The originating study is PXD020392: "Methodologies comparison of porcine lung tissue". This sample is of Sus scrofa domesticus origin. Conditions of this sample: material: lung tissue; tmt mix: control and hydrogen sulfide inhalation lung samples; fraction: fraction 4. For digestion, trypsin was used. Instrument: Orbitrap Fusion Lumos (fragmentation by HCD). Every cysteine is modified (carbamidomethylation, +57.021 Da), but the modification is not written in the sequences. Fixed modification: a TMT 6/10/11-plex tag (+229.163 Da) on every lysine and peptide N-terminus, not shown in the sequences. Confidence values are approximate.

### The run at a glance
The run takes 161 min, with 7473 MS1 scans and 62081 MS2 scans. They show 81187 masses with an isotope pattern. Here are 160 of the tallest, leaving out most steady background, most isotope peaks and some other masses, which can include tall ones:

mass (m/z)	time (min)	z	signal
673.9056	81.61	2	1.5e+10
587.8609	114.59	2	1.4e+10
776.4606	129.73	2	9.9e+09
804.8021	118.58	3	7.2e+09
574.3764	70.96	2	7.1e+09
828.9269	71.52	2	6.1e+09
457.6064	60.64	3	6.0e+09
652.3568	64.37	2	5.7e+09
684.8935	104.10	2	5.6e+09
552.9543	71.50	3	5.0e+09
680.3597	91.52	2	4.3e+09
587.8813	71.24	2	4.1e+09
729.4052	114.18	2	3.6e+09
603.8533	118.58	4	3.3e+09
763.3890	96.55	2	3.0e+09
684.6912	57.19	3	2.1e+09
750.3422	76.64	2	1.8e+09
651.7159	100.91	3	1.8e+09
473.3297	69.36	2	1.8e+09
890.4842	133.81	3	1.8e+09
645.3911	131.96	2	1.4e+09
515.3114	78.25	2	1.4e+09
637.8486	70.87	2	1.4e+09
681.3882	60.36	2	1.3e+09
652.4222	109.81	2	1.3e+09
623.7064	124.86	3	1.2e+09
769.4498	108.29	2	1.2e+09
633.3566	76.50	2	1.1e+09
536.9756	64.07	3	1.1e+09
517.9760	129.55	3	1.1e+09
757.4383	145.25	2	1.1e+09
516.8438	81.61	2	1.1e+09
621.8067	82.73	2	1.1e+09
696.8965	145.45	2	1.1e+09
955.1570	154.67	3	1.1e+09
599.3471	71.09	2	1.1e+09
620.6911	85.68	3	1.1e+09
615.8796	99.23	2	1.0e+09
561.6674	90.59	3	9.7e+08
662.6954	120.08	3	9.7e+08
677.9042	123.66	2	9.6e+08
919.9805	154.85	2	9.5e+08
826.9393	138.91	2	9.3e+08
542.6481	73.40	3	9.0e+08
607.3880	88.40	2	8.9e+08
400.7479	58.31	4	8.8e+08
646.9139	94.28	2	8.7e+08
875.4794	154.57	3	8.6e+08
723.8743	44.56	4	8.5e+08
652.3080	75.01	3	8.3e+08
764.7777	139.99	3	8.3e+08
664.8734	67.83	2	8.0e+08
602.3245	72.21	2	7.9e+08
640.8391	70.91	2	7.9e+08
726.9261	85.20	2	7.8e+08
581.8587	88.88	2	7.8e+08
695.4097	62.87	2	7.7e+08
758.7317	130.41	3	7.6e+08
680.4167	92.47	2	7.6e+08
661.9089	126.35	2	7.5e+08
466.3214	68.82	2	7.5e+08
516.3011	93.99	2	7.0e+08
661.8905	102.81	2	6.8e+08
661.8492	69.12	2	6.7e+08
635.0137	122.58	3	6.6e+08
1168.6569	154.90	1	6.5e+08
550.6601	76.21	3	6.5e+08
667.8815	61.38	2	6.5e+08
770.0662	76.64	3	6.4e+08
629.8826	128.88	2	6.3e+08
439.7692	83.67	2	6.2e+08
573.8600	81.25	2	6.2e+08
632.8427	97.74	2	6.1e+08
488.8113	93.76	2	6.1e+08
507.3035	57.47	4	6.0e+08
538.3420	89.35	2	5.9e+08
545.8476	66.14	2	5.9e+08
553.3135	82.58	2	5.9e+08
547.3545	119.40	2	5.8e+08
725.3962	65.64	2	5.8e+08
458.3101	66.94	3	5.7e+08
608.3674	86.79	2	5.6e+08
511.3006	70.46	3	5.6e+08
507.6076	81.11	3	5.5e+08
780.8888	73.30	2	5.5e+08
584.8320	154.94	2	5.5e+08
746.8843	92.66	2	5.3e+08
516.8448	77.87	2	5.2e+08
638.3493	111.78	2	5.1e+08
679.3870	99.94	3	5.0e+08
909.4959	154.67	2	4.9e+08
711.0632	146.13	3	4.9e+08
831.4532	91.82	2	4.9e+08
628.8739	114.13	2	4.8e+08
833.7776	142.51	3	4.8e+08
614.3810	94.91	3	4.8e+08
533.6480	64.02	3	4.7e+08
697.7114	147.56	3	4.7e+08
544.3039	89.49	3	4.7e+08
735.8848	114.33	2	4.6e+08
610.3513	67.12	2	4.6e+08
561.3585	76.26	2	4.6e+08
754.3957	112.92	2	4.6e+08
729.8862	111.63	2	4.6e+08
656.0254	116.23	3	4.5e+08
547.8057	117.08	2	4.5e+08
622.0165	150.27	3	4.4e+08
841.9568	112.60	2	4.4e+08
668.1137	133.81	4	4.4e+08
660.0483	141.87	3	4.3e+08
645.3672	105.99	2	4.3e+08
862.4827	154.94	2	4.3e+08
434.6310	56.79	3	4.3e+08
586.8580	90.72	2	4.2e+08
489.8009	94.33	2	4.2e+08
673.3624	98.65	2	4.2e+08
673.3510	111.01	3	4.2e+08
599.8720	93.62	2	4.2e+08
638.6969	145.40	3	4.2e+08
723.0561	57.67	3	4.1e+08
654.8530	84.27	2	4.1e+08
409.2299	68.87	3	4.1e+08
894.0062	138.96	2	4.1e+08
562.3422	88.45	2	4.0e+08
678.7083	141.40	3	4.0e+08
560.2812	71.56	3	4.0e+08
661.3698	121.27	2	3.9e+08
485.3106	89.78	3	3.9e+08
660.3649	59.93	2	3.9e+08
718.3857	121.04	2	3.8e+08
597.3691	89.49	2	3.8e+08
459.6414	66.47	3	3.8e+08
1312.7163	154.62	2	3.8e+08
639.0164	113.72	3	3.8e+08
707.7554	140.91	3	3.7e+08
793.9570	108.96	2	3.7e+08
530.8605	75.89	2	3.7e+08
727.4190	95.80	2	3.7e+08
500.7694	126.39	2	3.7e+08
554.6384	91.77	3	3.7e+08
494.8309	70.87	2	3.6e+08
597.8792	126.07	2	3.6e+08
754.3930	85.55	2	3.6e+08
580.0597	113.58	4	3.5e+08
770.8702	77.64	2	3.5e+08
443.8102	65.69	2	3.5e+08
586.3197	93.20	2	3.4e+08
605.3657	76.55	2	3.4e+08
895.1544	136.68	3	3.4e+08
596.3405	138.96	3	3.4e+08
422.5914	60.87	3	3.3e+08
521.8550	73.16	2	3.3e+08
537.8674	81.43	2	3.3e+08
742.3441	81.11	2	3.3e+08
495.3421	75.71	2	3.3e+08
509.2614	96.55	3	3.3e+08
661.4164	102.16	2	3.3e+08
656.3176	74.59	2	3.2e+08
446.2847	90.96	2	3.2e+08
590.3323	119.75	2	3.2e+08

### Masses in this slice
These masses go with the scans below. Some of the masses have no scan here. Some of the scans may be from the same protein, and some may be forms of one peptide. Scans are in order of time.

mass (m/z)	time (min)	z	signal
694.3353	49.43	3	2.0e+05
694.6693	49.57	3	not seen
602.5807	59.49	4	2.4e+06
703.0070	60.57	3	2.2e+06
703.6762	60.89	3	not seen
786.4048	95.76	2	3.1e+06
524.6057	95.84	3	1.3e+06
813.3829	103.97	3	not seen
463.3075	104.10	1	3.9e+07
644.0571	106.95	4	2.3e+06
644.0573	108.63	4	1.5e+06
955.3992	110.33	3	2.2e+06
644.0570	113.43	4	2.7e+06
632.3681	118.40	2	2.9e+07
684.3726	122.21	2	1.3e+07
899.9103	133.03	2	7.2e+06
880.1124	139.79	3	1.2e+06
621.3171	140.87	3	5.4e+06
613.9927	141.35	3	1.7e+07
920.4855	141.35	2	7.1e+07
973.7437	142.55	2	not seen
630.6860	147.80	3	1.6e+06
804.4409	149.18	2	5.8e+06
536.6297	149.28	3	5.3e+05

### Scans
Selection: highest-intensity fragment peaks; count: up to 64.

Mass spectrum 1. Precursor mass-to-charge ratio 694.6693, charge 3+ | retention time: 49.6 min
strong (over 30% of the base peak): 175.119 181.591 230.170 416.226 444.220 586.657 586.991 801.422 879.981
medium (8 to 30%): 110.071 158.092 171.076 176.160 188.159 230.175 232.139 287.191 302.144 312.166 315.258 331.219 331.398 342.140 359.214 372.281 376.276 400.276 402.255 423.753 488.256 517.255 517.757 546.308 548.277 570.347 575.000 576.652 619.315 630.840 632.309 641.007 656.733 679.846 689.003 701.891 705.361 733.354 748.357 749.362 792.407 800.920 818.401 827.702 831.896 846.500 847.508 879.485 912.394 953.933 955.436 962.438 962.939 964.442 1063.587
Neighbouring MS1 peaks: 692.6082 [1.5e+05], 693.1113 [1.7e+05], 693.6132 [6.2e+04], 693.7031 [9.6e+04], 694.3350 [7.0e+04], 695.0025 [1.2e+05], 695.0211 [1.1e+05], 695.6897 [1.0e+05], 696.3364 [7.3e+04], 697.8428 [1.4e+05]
Peak annotations: y1-NH3 at 158.092 | y1 at 175.119 | cleaved tag at 230.170 | y2 at 232.139 | y3-NH3 at 302.144 | a1 at 331.219 | b1 at 359.214 | b2 at 488.256 | y10²⁺ at 517.255 | y10²⁺ isotope at 517.757 | y6 at 548.277 | y7 at 619.315 | b4 at 632.309 | a5 at 705.361 | b5 at 733.354 | y8 at 748.357 | y8 isotope at 749.362 | b17²⁺ at 953.933
Likeliest peptide: EESGTISDREEAGATSGR via the M+1 peak, secure

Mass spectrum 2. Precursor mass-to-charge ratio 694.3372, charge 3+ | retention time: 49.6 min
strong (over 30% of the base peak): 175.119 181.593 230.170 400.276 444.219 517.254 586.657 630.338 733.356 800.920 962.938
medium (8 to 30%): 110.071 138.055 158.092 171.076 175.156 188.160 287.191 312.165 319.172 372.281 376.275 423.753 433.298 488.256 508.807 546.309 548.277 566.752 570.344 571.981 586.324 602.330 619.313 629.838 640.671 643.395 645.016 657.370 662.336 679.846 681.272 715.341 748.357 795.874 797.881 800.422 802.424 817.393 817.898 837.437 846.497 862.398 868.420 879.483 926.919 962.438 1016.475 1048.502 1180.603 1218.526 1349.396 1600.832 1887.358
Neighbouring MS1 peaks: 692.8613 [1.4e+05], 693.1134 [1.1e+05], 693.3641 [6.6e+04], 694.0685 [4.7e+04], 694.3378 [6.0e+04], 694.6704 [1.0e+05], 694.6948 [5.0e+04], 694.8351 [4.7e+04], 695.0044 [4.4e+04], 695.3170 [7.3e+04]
Peak annotations: y1-NH3 at 158.092 | y1 at 175.119 | cleaved tag at 230.170 | y3 at 319.172 | b2 at 488.256 | y10²⁺ at 517.254 | y6 at 548.277 | y7 at 619.313 | b5-H2O at 715.341 | b5 at 733.356 | y8 at 748.357 | b13²⁺ at 795.874 | y10-NH3 at 1016.475 | b8 at 1048.502 | y12-NH3 at 1218.526
Likeliest peptide: EESGTISDREEAGATSGR, secure

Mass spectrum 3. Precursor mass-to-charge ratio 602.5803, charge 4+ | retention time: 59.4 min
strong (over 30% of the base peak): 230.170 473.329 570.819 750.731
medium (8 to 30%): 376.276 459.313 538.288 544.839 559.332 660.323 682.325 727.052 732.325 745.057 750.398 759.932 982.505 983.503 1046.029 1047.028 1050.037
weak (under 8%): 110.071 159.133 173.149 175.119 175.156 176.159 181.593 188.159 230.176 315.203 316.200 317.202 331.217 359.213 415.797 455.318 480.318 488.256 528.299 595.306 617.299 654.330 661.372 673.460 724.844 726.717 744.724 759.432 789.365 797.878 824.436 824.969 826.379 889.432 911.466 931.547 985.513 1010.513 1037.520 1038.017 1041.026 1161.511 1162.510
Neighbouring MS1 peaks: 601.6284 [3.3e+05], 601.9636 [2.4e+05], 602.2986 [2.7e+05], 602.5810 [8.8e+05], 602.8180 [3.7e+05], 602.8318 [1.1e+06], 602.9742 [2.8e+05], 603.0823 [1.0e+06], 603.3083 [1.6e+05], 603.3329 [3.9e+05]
Peak annotations: cleaved tag at 230.170 | a1 at 331.217 | b1 at 359.213 | y1 at 376.276 | y3²⁺ at 415.797 | y2-H2O at 455.318 | y2 at 473.329 | y4²⁺ at 480.318 | b2 at 488.256 | y5²⁺ at 544.839 | y8³⁺ at 559.332 | b3 at 617.299 | b7²⁺ at 660.323 | b8²⁺ at 724.844 | b4 at 732.325 | b9²⁺ at 789.365
Likeliest peptide: EEEDKDDEEKPK, secure

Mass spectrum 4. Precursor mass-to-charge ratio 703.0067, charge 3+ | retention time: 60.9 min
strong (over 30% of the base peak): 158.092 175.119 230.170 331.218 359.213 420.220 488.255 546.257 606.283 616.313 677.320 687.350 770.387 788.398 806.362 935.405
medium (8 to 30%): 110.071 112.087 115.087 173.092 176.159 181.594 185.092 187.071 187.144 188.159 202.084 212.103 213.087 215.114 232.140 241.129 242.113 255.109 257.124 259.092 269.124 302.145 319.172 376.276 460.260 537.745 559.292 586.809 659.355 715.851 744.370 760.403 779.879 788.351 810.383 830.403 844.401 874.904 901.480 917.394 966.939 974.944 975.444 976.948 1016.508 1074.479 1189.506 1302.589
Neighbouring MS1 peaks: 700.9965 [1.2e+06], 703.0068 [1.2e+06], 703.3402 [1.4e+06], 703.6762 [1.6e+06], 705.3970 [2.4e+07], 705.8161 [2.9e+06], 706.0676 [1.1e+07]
Peak annotations: imm. R-NH3 at 112.087 | y1-NH3 at 158.092 | internal-AT at 173.092 | y1 at 175.119 | internal-GE at 187.071 | y2-NH3 at 215.114 | cleaved tag at 230.170 | y2 at 232.140 | internal-EE at 259.092 | y3-NH3 at 302.145 | y3 at 319.172 | a1 at 331.218 | b1 at 359.213 | y4 at 420.220 | a2 at 460.260 | b2 at 488.255 | y10-NH3²⁺ at 537.745 | y10²⁺ at 546.257 | b3 at 559.292 | b9²⁺ at 586.809 | y6 at 606.283 | b4 at 616.313 | a5 at 659.355 | y7 at 677.320 | b5 at 687.350 | b11²⁺ at 715.851 | a6 at 760.403 | b6-H2O at 770.387 | b13²⁺ at 779.879 | y8-H2O at 788.351 | b6 at 788.398 | y8 at 806.362 | y16²⁺ at 810.383 | b14²⁺ at 844.401 | y17²⁺ at 874.904 | b7 at 901.480 | y9-H2O at 917.394 | y9 at 935.405 | b8 at 1016.508 | y10-NH3 at 1074.479 | y11-NH3 at 1189.506 | y12-NH3 at 1302.589
Likeliest peptide: EEAGATLDREEAGETSGR, secure

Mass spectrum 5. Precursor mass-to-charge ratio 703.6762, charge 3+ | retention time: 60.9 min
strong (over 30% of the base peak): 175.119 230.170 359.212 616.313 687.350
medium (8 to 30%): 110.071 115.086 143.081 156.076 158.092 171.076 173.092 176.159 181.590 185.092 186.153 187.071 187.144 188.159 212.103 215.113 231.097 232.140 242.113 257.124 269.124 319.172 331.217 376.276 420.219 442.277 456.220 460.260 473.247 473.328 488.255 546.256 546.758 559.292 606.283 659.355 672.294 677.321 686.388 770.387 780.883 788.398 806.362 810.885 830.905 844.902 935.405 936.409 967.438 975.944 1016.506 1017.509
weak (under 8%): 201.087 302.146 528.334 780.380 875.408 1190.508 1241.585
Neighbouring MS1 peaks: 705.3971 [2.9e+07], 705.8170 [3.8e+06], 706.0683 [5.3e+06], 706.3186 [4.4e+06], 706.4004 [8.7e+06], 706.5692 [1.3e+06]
Peak annotations: y1-NH3 at 158.092 | internal-AT at 173.092 | y1 at 175.119 | internal-GE at 187.071 | internal-EA at 201.087 | y2-NH3 at 215.113 | cleaved tag at 230.170 | internal-ET at 231.097 | y2 at 232.140 | y3-NH3 at 302.146 | y3 at 319.172 | a1 at 331.217 | b1 at 359.212 | y4 at 420.219 | a2 at 460.260 | b2 at 488.255 | y10²⁺ at 546.256 | y10²⁺ isotope at 546.758 | b3 at 559.292 | y6 at 606.283 | b4 at 616.313 | a5 at 659.355 | y7 at 677.321 | b5 at 687.350 | b6-H2O at 770.387 | b6 at 788.398 | y8 at 806.362 | y9 at 935.405 | y9 isotope at 936.409 | b8 at 1016.506 | b8 isotope at 1017.509
Likeliest peptide: EEAGATLDREEAGETSGR via the M+2 peak, secure

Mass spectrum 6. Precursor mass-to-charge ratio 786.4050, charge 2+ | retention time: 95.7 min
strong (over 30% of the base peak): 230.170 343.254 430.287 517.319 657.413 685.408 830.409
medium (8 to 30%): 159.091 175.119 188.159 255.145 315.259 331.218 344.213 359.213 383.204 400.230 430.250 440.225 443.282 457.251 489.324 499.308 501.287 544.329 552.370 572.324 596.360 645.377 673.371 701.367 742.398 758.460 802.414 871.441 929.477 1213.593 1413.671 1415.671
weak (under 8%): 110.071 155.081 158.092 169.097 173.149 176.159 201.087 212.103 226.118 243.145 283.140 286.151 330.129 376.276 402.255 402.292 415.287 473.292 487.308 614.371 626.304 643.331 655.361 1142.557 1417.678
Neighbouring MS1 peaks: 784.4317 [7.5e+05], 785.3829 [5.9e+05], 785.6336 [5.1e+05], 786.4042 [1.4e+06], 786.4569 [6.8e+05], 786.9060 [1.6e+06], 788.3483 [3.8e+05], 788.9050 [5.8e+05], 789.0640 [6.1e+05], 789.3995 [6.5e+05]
Peak annotations: y1-NH3 at 158.092 | imm. W at 159.091 | y1 at 175.119 | internal-GPG at 212.103 | internal-PGA at 226.118 | cleaved tag at 230.170 | internal-GPGA at 283.140 | y3-NH3 at 286.151 | internal-AEE at 330.129 | a1 at 331.218 | b1 at 359.213 | y4-NH3 at 383.204 | y4 at 400.230 | a2 at 402.255 | b2 at 430.250 | y5-NH3 at 440.225 | y5 at 457.251 | a3 at 473.292 | b3 at 501.287 | a4 at 544.329 | b4 at 572.324 | y6-NH3 at 626.304 | y6 at 643.331 | a5 at 673.371 | b5 at 701.367 | y7 at 742.398 | a6 at 802.414 | b6 at 830.409 | y8 at 871.441 | b7 at 929.477 | y11 at 1142.557 | y12 at 1213.593
Likeliest peptide: EAAAEEVWGPGAR, secure

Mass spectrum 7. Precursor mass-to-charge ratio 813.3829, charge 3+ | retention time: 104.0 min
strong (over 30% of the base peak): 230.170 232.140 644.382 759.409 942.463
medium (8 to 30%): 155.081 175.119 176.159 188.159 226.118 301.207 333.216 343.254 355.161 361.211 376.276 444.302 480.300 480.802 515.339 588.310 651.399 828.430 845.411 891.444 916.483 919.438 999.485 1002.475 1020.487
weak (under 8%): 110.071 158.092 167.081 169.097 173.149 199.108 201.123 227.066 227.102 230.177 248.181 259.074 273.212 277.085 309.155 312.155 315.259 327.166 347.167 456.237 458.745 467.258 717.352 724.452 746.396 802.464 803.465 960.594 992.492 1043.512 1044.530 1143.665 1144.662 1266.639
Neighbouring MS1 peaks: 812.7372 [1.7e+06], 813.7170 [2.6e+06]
Peak annotations: internal-PG at 155.081 | y1-NH3 at 158.092 | y1 at 175.119 | internal-TP at 199.108 | internal-VT at 201.123 | internal-PGA at 226.118 | cleaved tag at 230.170 | y2 at 232.140 | internal-M(ox)E-H2O at 259.074 | internal-M(ox)E at 277.085 | a1 at 315.259 | internal-TPGA at 327.166 | b1 at 343.254 | y3 at 347.167 | internal-PGAE at 355.161 | b2 at 444.302 | b3 at 515.339 | y5 at 588.310 | b4 at 644.382 | y6 at 717.352 | b5 at 759.409 | y8 at 845.411 | a6 at 891.444 | b6 at 919.438 | y9 at 942.463 | a7 at 992.492 | b7-H2O at 1002.475 | b7 at 1020.487 | y10 at 1043.512
Likeliest peptide: ITAEDCTM(ox)EVTPGAEIQDGR, secure

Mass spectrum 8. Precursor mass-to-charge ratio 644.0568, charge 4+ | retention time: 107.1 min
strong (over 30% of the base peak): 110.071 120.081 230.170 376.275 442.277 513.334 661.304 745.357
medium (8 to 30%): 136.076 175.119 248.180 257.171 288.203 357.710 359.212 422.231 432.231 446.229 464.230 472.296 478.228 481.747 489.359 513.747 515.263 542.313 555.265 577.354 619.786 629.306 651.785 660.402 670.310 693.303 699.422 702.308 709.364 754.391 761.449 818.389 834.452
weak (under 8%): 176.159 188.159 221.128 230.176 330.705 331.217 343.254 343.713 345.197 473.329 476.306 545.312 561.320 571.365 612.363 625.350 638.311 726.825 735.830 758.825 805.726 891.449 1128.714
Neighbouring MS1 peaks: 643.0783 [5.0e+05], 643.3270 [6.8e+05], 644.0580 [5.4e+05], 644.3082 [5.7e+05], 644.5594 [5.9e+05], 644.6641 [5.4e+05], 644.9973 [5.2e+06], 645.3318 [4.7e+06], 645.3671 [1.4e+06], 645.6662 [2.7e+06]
Peak annotations: imm. H at 110.071 | imm. F at 120.081 | cleaved tag at 230.170 | y2²⁺ at 257.171 | y3²⁺ at 330.705 | y1 at 376.275 | b6²⁺ at 478.228 | y2 at 513.334 | b7²⁺ at 513.747 | b3 at 542.313 | b4-CH4SO at 625.350 | b9²⁺ at 651.785 | y3 at 660.402 | b10-H2O²⁺ at 693.303 | b10²⁺ at 702.308 | b5-CH4SO at 754.391 | b11-H2O²⁺ at 758.825 | y4 at 761.449 | b5 at 818.389 | b6-CH4SO at 891.449
Likeliest peptide: PSQM(ox)EHAM(ox)ETMMFTFHK, secure

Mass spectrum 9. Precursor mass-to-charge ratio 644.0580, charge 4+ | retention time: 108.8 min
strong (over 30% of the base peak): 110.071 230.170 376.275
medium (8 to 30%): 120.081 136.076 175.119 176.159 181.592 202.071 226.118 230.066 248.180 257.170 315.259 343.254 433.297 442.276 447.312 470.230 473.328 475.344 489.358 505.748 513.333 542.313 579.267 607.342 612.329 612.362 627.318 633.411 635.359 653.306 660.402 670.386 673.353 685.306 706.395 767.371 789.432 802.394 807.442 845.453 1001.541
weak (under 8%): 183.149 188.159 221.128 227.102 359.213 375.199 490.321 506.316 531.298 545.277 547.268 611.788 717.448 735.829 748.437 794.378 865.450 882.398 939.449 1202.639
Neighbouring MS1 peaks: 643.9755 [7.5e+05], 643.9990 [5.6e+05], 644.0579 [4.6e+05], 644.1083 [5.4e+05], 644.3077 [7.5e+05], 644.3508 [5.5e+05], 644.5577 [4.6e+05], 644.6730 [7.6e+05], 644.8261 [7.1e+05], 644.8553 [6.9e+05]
Same precursor as scan 8, but 2 min later. A modification may sit on another residue here, which would move the fragments between the two sites. The peaks in common include that scan's b3, y1, y2, y2²⁺ and y3.
Peak annotations: imm. H at 110.071 | imm. F at 120.081 | cleaved tag at 230.170 | y2²⁺ at 257.170 | y1 at 376.275 | b6²⁺ at 470.230 | b7²⁺ at 505.748 | y2 at 513.333 | b3 at 542.313 | b8²⁺ at 579.267 | y3 at 660.402 | b4 at 673.353 | b10-H2O²⁺ at 685.306 | b5 at 802.394 | b6 at 939.449
Likeliest peptide: PSQMEHAM(ox)ETMM(ox)FTFHK, uncertain; alternatively PSQMEHAM(ox)ETM(ox)MFTFHK, uncertain; alternatively PSQMEHAMETM(ox)M(ox)FTFHK, outside chance
Localization is not certain.

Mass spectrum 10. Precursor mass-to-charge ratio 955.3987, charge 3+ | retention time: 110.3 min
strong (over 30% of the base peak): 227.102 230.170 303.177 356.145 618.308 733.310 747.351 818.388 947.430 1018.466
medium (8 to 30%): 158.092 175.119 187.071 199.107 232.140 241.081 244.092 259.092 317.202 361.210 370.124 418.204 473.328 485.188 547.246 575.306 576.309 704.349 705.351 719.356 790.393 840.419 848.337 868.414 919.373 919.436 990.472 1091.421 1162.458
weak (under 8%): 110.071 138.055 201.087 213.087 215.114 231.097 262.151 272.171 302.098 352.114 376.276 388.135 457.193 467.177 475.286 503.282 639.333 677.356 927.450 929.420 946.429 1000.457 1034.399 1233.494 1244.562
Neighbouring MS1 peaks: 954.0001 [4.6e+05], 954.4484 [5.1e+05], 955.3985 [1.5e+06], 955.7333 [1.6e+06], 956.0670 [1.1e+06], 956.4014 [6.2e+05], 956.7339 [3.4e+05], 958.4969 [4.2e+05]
Peak annotations: y1-NH3 at 158.092 | y1 at 175.119 | internal-DA at 187.071 | internal-PE-CO at 199.107 | internal-EA at 201.087 | y2-NH3 at 215.114 | internal-PE at 227.102 | cleaved tag at 230.170 | internal-EE-CO at 231.097 | y2 at 232.140 | internal-EE-H2O at 241.081 | internal-AGD at 244.092 | internal-EE at 259.092 | internal-DAD at 302.098 | y3 at 303.177 | b1 at 317.202 | internal-PEE at 356.145 | internal-EEE-H2O at 370.124 | internal-EEE at 388.135 | y4 at 418.204 | a2 at 475.286 | internal-PEEE at 485.188 | b2 at 503.282 | y5 at 547.246 | b3 at 618.308 | a4 at 719.356 | y7 at 733.310 | b4 at 747.351 | a5 at 790.393 | b5 at 818.388 | y8 at 848.337 | y9 at 919.373 | a6 at 919.436 | b6-H2O at 929.420 | b6 at 947.430 | a7 at 990.472 | b7-H2O at 1000.457 | b7 at 1018.466 | y10 at 1034.399 | y11 at 1091.421 | y12 at 1162.458 | y13 at 1233.494 | b9 at 1244.562
Likeliest peptide: SWDEAEAPEEEEAAGDADGEEDAGR, secure

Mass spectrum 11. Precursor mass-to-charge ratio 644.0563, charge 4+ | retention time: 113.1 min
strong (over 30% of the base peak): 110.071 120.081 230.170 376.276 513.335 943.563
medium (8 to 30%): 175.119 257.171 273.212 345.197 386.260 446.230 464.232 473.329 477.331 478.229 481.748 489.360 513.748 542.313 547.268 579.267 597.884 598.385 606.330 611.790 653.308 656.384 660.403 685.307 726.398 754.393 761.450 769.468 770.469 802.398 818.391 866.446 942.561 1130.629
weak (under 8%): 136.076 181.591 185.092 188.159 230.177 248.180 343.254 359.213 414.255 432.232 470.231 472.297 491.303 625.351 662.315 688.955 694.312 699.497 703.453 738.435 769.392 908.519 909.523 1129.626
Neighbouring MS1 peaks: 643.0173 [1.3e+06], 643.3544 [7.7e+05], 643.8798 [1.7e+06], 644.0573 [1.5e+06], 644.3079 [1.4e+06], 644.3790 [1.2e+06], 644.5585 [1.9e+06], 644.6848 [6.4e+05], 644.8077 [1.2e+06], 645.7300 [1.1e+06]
The same precursor as scan 8, but 6 min later. A modification may sit on another residue here, which would move the fragments between the two sites. Recurring here: that scan's b5, b6²⁺, b7²⁺, y1, y2, y2²⁺, y3 and y4.
Peak annotations: imm. H at 110.071 | imm. F at 120.081 | cleaved tag at 230.170 | y2²⁺ at 257.171 | y1 at 376.276 | a2 at 386.260 | b2 at 414.255 | b6²⁺ at 478.229 | y2 at 513.335 | b7²⁺ at 513.748 | b3 at 542.313 | b8²⁺ at 579.267 | b4-CH4SO at 625.351 | y3 at 660.403 | b10-H2O²⁺ at 685.307 | b10²⁺ at 694.312 | b5-CH4SO at 754.393 | y4 at 761.450 | b5 at 818.391 | y5 at 908.519 | y5 isotope at 909.523
Likeliest peptide: PSQM(ox)EHAMETMM(ox)FTFHK, uncertain; alternatively PSQM(ox)EHAMETM(ox)MFTFHK, uncertain
Localization is not certain.

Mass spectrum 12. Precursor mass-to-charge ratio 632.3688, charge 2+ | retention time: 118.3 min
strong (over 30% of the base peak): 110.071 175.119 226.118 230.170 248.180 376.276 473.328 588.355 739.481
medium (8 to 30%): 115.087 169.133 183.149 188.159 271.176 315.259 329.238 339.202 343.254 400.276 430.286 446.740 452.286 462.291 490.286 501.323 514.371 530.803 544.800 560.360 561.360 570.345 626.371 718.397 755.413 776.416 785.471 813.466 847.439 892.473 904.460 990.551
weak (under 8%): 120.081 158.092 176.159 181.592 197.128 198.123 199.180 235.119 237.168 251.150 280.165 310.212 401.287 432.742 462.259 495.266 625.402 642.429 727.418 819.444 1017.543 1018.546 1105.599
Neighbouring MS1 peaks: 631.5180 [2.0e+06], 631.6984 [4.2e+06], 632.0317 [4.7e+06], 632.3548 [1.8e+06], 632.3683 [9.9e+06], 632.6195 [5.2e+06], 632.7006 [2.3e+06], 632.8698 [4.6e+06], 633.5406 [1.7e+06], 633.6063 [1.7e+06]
Peak annotations: y1-NH3 at 158.092 | y1 at 175.119 | cleaved tag at 230.170 | b2 at 462.259 | b5 at 776.416
Likeliest peptide: MTVTNLLSR, probable

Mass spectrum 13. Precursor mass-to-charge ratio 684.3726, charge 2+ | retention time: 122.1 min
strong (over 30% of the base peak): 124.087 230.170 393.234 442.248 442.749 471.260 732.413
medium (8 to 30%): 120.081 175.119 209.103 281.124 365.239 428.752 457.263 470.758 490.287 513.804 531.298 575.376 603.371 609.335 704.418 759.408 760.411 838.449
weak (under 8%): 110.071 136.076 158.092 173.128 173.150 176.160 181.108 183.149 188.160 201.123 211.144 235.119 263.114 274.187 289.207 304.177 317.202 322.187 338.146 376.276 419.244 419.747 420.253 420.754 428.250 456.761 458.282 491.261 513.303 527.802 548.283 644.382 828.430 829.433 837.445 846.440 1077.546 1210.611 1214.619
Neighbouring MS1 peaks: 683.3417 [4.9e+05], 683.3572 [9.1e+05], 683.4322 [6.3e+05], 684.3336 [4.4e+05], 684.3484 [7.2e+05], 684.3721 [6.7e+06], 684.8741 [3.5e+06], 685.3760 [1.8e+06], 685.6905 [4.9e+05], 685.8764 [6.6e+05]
Peak annotations: imm. F at 120.081 | y1-NH3 at 158.092 | y1 at 175.119 | cleaved tag at 230.170 | y2 at 274.187 | a1 at 289.207 | b1 at 317.202 | b3 at 531.298 | y5 at 609.335 | b4 at 644.382 | b5 at 759.408 | b6-H2O at 828.430 | y7 at 837.445 | b6 at 846.440
Likeliest peptide: SVDLDSFTVR, probable

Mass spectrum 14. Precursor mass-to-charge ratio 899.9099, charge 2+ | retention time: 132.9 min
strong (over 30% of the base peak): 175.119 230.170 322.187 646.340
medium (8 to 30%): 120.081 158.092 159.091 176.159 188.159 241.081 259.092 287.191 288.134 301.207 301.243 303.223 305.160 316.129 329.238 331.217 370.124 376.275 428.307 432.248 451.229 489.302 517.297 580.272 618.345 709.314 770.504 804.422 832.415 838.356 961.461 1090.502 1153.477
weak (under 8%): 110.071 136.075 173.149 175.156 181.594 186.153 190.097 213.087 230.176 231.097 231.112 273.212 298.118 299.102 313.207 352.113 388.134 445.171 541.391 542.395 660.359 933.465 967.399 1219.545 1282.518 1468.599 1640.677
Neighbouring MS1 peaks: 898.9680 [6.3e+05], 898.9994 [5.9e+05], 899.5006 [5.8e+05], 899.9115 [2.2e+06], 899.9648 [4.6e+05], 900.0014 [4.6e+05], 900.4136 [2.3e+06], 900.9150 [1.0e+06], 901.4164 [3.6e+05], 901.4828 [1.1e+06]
Peak annotations: imm. F at 120.081 | y1-NH3 at 158.092 | imm. W at 159.091 | y1 at 175.119 | cleaved tag at 230.170 | internal-EE-CO at 231.097 | internal-EE-H2O at 241.081 | internal-EE at 259.092 | internal-WE-CO at 288.134 | internal-WE-H2O at 298.118 | a1 at 303.223 | y2-NH3 at 305.160 | internal-WE at 316.129 | y2 at 322.187 | b1 at 331.217 | internal-EEE-H2O at 370.124 | internal-EEE at 388.134 | internal-EWE at 445.171 | y3 at 451.229 | a2 at 489.302 | b2 at 517.297 | y4 at 580.272 | a3 at 618.345 | b3 at 646.340 | y5 at 709.314 | a4 at 804.422 | b4 at 832.415 | y6 at 838.356 | a5 at 933.465 | b5 at 961.461 | y7 at 967.399 | b6 at 1090.502 | y8 at 1153.477 | b7 at 1219.545 | y9 at 1282.518 | y10 at 1468.599
Likeliest peptide: TWEWEEEEEFR, secure

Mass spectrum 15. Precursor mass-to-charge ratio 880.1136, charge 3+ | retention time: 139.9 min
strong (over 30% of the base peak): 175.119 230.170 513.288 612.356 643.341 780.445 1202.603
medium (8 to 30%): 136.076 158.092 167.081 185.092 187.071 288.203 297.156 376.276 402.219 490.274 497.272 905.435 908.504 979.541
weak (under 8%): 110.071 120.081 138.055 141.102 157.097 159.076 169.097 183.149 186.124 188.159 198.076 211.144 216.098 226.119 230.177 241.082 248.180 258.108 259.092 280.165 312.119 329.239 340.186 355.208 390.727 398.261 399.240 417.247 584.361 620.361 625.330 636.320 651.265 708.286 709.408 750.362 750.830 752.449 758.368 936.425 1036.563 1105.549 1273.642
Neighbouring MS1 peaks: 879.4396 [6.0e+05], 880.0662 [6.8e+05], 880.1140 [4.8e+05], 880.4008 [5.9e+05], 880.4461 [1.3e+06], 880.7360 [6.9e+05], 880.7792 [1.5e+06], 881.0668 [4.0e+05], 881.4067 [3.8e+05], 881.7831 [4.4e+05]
Peak annotations: imm. F at 120.081 | internal-PA-CO at 141.102 | internal-PS-CO at 157.097 | y1-NH3 at 158.092 | internal-AD-CO at 159.076 | internal-PS-H2O at 167.081 | internal-PA at 169.097 | y1 at 175.119 | internal-PL-CO at 183.149 | internal-PS at 185.092 | internal-AD at 187.071 | internal-PL at 211.144 | cleaved tag at 230.170 | internal-EE-H2O at 241.082 | internal-AGE at 258.108 | internal-EE at 259.092 | internal-PAQ at 297.156 | internal-EPL at 340.186 | b2 at 398.261 | y3-H2O at 399.240 | y3 at 417.247 | y4-NH3 at 497.272 | b3 at 513.288 | a4 at 584.361 | b4 at 612.356 | y5-H2O at 625.330 | y5 at 643.341 | b5 at 709.408 | a6 at 752.449 | y6 at 758.368 | b6 at 780.445 | y7 at 905.435 | b7 at 908.504 | b8 at 979.541 | b9 at 1036.563 | y9 at 1105.549 | y10 at 1202.603 | y11 at 1273.642
Likeliest peptide: PADVPAQAGEEAAPSIFDEPLER, secure

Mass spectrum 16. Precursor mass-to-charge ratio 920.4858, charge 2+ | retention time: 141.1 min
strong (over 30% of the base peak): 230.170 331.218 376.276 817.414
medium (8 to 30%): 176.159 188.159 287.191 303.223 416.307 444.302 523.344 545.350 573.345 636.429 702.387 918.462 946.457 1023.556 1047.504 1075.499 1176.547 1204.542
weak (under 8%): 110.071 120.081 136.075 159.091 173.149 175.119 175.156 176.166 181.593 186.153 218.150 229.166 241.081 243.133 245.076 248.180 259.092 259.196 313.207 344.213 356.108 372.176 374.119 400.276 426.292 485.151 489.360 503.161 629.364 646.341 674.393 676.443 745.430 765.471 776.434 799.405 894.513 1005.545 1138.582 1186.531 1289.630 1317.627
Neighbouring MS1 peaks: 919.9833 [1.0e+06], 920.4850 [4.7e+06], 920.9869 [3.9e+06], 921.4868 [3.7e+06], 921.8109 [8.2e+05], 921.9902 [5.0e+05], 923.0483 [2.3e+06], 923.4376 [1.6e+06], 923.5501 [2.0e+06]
Peak annotations: imm. F at 120.081 | cleaved tag at 230.170 | internal-EE-H2O at 241.081 | internal-LE at 243.133 | internal-ED at 245.076 | internal-EE at 259.092 | a1 at 303.223 | b1 at 331.218 | internal-EED-H2O at 356.108 | internal-LEE at 372.176 | internal-EED at 374.119 | y1 at 376.276 | a2 at 416.307 | b2-H2O at 426.292 | b2 at 444.302 | internal-EEDE at 503.161 | y2 at 523.344 | a3 at 545.350 | b3 at 573.345 | y3 at 636.429 | a4 at 674.393 | b4 at 702.387 | y4 at 765.471 | b5-H2O at 799.405 | b5 at 817.414 | y5 at 894.513 | a6 at 918.462 | b6 at 946.457 | y6-H2O at 1005.545 | y6 at 1023.556 | a7 at 1047.504 | b7 at 1075.499 | y7 at 1138.582 | a8 at 1176.547 | b8-H2O at 1186.531 | b8 at 1204.542 | a9 at 1289.630 | b9 at 1317.627
Likeliest peptide: TLEEDEEELFK, secure

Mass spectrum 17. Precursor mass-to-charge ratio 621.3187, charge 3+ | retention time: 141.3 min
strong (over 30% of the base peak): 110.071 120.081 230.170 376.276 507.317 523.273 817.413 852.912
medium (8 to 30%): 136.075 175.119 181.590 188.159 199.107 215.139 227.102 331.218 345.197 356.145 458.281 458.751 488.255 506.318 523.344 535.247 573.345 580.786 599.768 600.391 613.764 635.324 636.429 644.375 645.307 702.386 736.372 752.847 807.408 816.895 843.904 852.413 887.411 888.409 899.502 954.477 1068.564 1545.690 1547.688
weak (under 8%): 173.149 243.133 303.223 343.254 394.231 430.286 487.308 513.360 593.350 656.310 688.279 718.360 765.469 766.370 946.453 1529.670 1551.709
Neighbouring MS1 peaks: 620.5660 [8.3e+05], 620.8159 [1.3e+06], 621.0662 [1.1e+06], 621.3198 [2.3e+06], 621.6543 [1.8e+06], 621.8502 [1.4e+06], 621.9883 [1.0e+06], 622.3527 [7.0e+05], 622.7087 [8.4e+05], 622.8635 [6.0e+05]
Against scan 16, this peptide measures about 21.98 Da heavier. Recurring here: scan 16's b3, b4, b5, b6, y1, y2, y3 and y4.
Peak annotations: imm. F at 120.081 | cleaved tag at 230.170 | a1 at 303.223 | b1 at 331.218 | y1 at 376.276 | y5²⁺ at 458.751 | y2-NH3 at 506.318 | y6²⁺ at 523.273 | y2 at 523.344 | b3 at 573.345 | y7²⁺ at 580.786 | y3 at 636.429 | y8²⁺ at 645.307 | b4 at 702.386 | y4 at 765.469 | y10²⁺ at 766.370 | b5 at 817.413 | b6 at 946.453
Likeliest peptide: TLEEDEEELFK and a sodium ion in place of a proton (+21.982 Da), position not fixed by the fragments, probable

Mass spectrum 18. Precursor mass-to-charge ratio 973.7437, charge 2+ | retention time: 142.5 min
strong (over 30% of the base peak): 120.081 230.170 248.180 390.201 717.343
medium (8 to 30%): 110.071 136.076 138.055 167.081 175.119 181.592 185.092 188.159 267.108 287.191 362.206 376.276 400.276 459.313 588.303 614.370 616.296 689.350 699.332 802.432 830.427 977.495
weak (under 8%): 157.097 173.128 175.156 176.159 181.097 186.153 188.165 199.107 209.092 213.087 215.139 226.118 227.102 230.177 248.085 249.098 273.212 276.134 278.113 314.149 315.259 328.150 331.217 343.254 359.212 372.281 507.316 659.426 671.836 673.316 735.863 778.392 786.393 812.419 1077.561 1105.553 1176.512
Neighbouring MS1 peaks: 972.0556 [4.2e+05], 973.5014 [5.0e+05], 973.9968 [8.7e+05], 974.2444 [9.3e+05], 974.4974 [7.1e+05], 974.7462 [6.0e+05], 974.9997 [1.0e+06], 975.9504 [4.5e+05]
Peak annotations: -
Likeliest peptide: unassigned

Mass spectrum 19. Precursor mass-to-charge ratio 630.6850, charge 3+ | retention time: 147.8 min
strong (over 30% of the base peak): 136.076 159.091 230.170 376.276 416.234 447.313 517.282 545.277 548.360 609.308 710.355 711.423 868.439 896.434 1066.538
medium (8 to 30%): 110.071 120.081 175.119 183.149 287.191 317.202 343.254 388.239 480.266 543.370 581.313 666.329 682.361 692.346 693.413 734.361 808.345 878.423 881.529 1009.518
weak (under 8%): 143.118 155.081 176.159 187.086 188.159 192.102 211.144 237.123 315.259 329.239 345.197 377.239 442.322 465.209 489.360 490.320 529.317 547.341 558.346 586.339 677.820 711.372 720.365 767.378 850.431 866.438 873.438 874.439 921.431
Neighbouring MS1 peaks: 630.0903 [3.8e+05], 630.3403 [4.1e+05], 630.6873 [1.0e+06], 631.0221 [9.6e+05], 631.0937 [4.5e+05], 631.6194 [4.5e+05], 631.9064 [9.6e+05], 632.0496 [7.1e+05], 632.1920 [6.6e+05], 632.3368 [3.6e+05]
Peak annotations: imm. Y at 136.076 | imm. W at 159.091 | cleaved tag at 230.170 | b1 at 317.202 | y1 at 376.276 | y2 at 447.313 | b2 at 480.266 | y3 at 548.360 | a3 at 581.313 | b3 at 609.308 | a4 at 682.361 | b4-H2O at 692.346 | y4-H2O at 693.413 | b4 at 710.355 | y4 at 711.423 | a5 at 868.439 | b5-H2O at 878.423 | y6 at 881.529 | b5 at 896.434 | b6 at 1009.518 | b7 at 1066.538
Likeliest peptide: SYETWIGIYTAK, secure

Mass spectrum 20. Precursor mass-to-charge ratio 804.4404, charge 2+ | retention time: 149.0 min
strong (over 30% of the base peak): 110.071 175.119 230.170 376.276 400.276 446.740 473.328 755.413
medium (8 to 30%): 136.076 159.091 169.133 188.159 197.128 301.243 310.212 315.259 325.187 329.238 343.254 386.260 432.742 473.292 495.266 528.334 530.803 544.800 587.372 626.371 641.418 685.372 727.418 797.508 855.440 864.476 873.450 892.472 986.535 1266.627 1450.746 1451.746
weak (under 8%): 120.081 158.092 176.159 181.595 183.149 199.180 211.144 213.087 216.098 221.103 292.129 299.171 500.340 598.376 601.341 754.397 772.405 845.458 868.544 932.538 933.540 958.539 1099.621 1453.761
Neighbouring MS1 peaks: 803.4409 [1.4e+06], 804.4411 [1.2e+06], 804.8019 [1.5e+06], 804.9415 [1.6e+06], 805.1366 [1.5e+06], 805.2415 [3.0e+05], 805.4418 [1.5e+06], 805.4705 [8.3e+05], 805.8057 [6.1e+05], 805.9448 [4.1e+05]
Peak annotations: imm. Y at 136.076 | y1-NH3 at 158.092 | imm. W at 159.091 | y1 at 175.119 | cleaved tag at 230.170 | a1 at 315.259 | b1 at 343.254 | b2 at 400.276 | a3 at 500.340 | b3 at 528.334 | b4 at 641.418 | b6 at 932.538 | b6 isotope at 933.540
Likeliest peptide: LGQIYQSWLDR, secure

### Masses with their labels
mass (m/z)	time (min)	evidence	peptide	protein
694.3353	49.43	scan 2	EESGTISDREEAGATSGR	Apolipoprotein B receptor (A0A8D1NNS4)
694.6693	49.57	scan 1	EESGTISDREEAGATSGR via the M+1 peak	Apolipoprotein B receptor (A0A8D1NNS4)
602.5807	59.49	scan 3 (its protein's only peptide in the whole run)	EEEDKDDEEKPK	HSP90AB1 (rests on one peptide)
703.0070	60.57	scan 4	EEAGATLDREEAGETSGR	Apolipoprotein B receptor (A0A8D1NNS4)
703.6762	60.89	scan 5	EEAGATLDREEAGETSGR via the M+2 peak	Apolipoprotein B receptor (A0A8D1NNS4)
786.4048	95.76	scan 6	EAAAEEVWGPGAR	Apolipoprotein B receptor (A0A8D1NNS4)
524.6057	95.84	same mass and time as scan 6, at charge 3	EAAAEEVWGPGAR	Apolipoprotein B receptor (A0A8D1NNS4)
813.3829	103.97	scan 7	ITAEDCTM(ox)EVTPGAEIQDGR	Pre-mRNA 3'-end-processing factor FIP1 (A0A480EK92)
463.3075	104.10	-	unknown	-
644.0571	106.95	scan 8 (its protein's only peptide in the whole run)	PSQM(ox)EHAM(ox)ETMMFTFHK	S100A10 (rests on one peptide)
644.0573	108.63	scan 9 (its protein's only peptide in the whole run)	PSQMEHAM(ox)ETMM(ox)FTFHK (site uncertain)	S100A10 (rests on one peptide)
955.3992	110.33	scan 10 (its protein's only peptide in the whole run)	SWDEAEAPEEEEAAGDADGEEDAGR	WRNIP1 (rests on one peptide)
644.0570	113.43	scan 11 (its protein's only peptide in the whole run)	PSQM(ox)EHAMETMM(ox)FTFHK (site uncertain)	S100A10 (rests on one peptide)
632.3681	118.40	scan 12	MTVTNLLSR	Leiomodin-1 (A0A8D0XJK0)
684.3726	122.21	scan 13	SVDLDSFTVR	CD2AP
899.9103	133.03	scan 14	TWEWEEEEEFR	Apolipoprotein B receptor (A0A8D1NNS4)
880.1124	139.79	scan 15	PADVPAQAGEEAAPSIFDEPLER	Leiomodin-1 (A0A8D0XJK0)
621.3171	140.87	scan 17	TLEEDEEELFK + a sodium ion in place of a proton (+21.982 Da) (site open)	Ran-specific GTPase-activating protein (A0A8D1A261)
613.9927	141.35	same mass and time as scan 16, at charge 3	TLEEDEEELFK	Ran-specific GTPase-activating protein (A0A8D1A261)
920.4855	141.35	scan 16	TLEEDEEELFK	Ran-specific GTPase-activating protein (A0A8D1A261)
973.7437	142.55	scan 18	unknown	-
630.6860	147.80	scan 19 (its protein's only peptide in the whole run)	SYETWIGIYTAK	EPDR1 (rests on one peptide)
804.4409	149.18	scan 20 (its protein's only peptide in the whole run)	LGQIYQSWLDR	Protein RER1 (A0A480JR30) (rests on one peptide)
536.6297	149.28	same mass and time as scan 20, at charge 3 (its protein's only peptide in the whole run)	LGQIYQSWLDR	Protein RER1 (A0A480JR30) (rests on one peptide)

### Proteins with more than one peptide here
- Scans 1, 2, 4, 5, 6 and 14: 4 peptides of Apolipoprotein B receptor (A0A8D1NNS4). These scans cover residues 241-251, 295-307, 354-371 and 390-407 of its 1363 residues.
- Scans 12 and 15: 2 peptides of Leiomodin-1 (A0A8D0XJK0). These scans cover residues 299-321 and 458-466 of its 826 residues.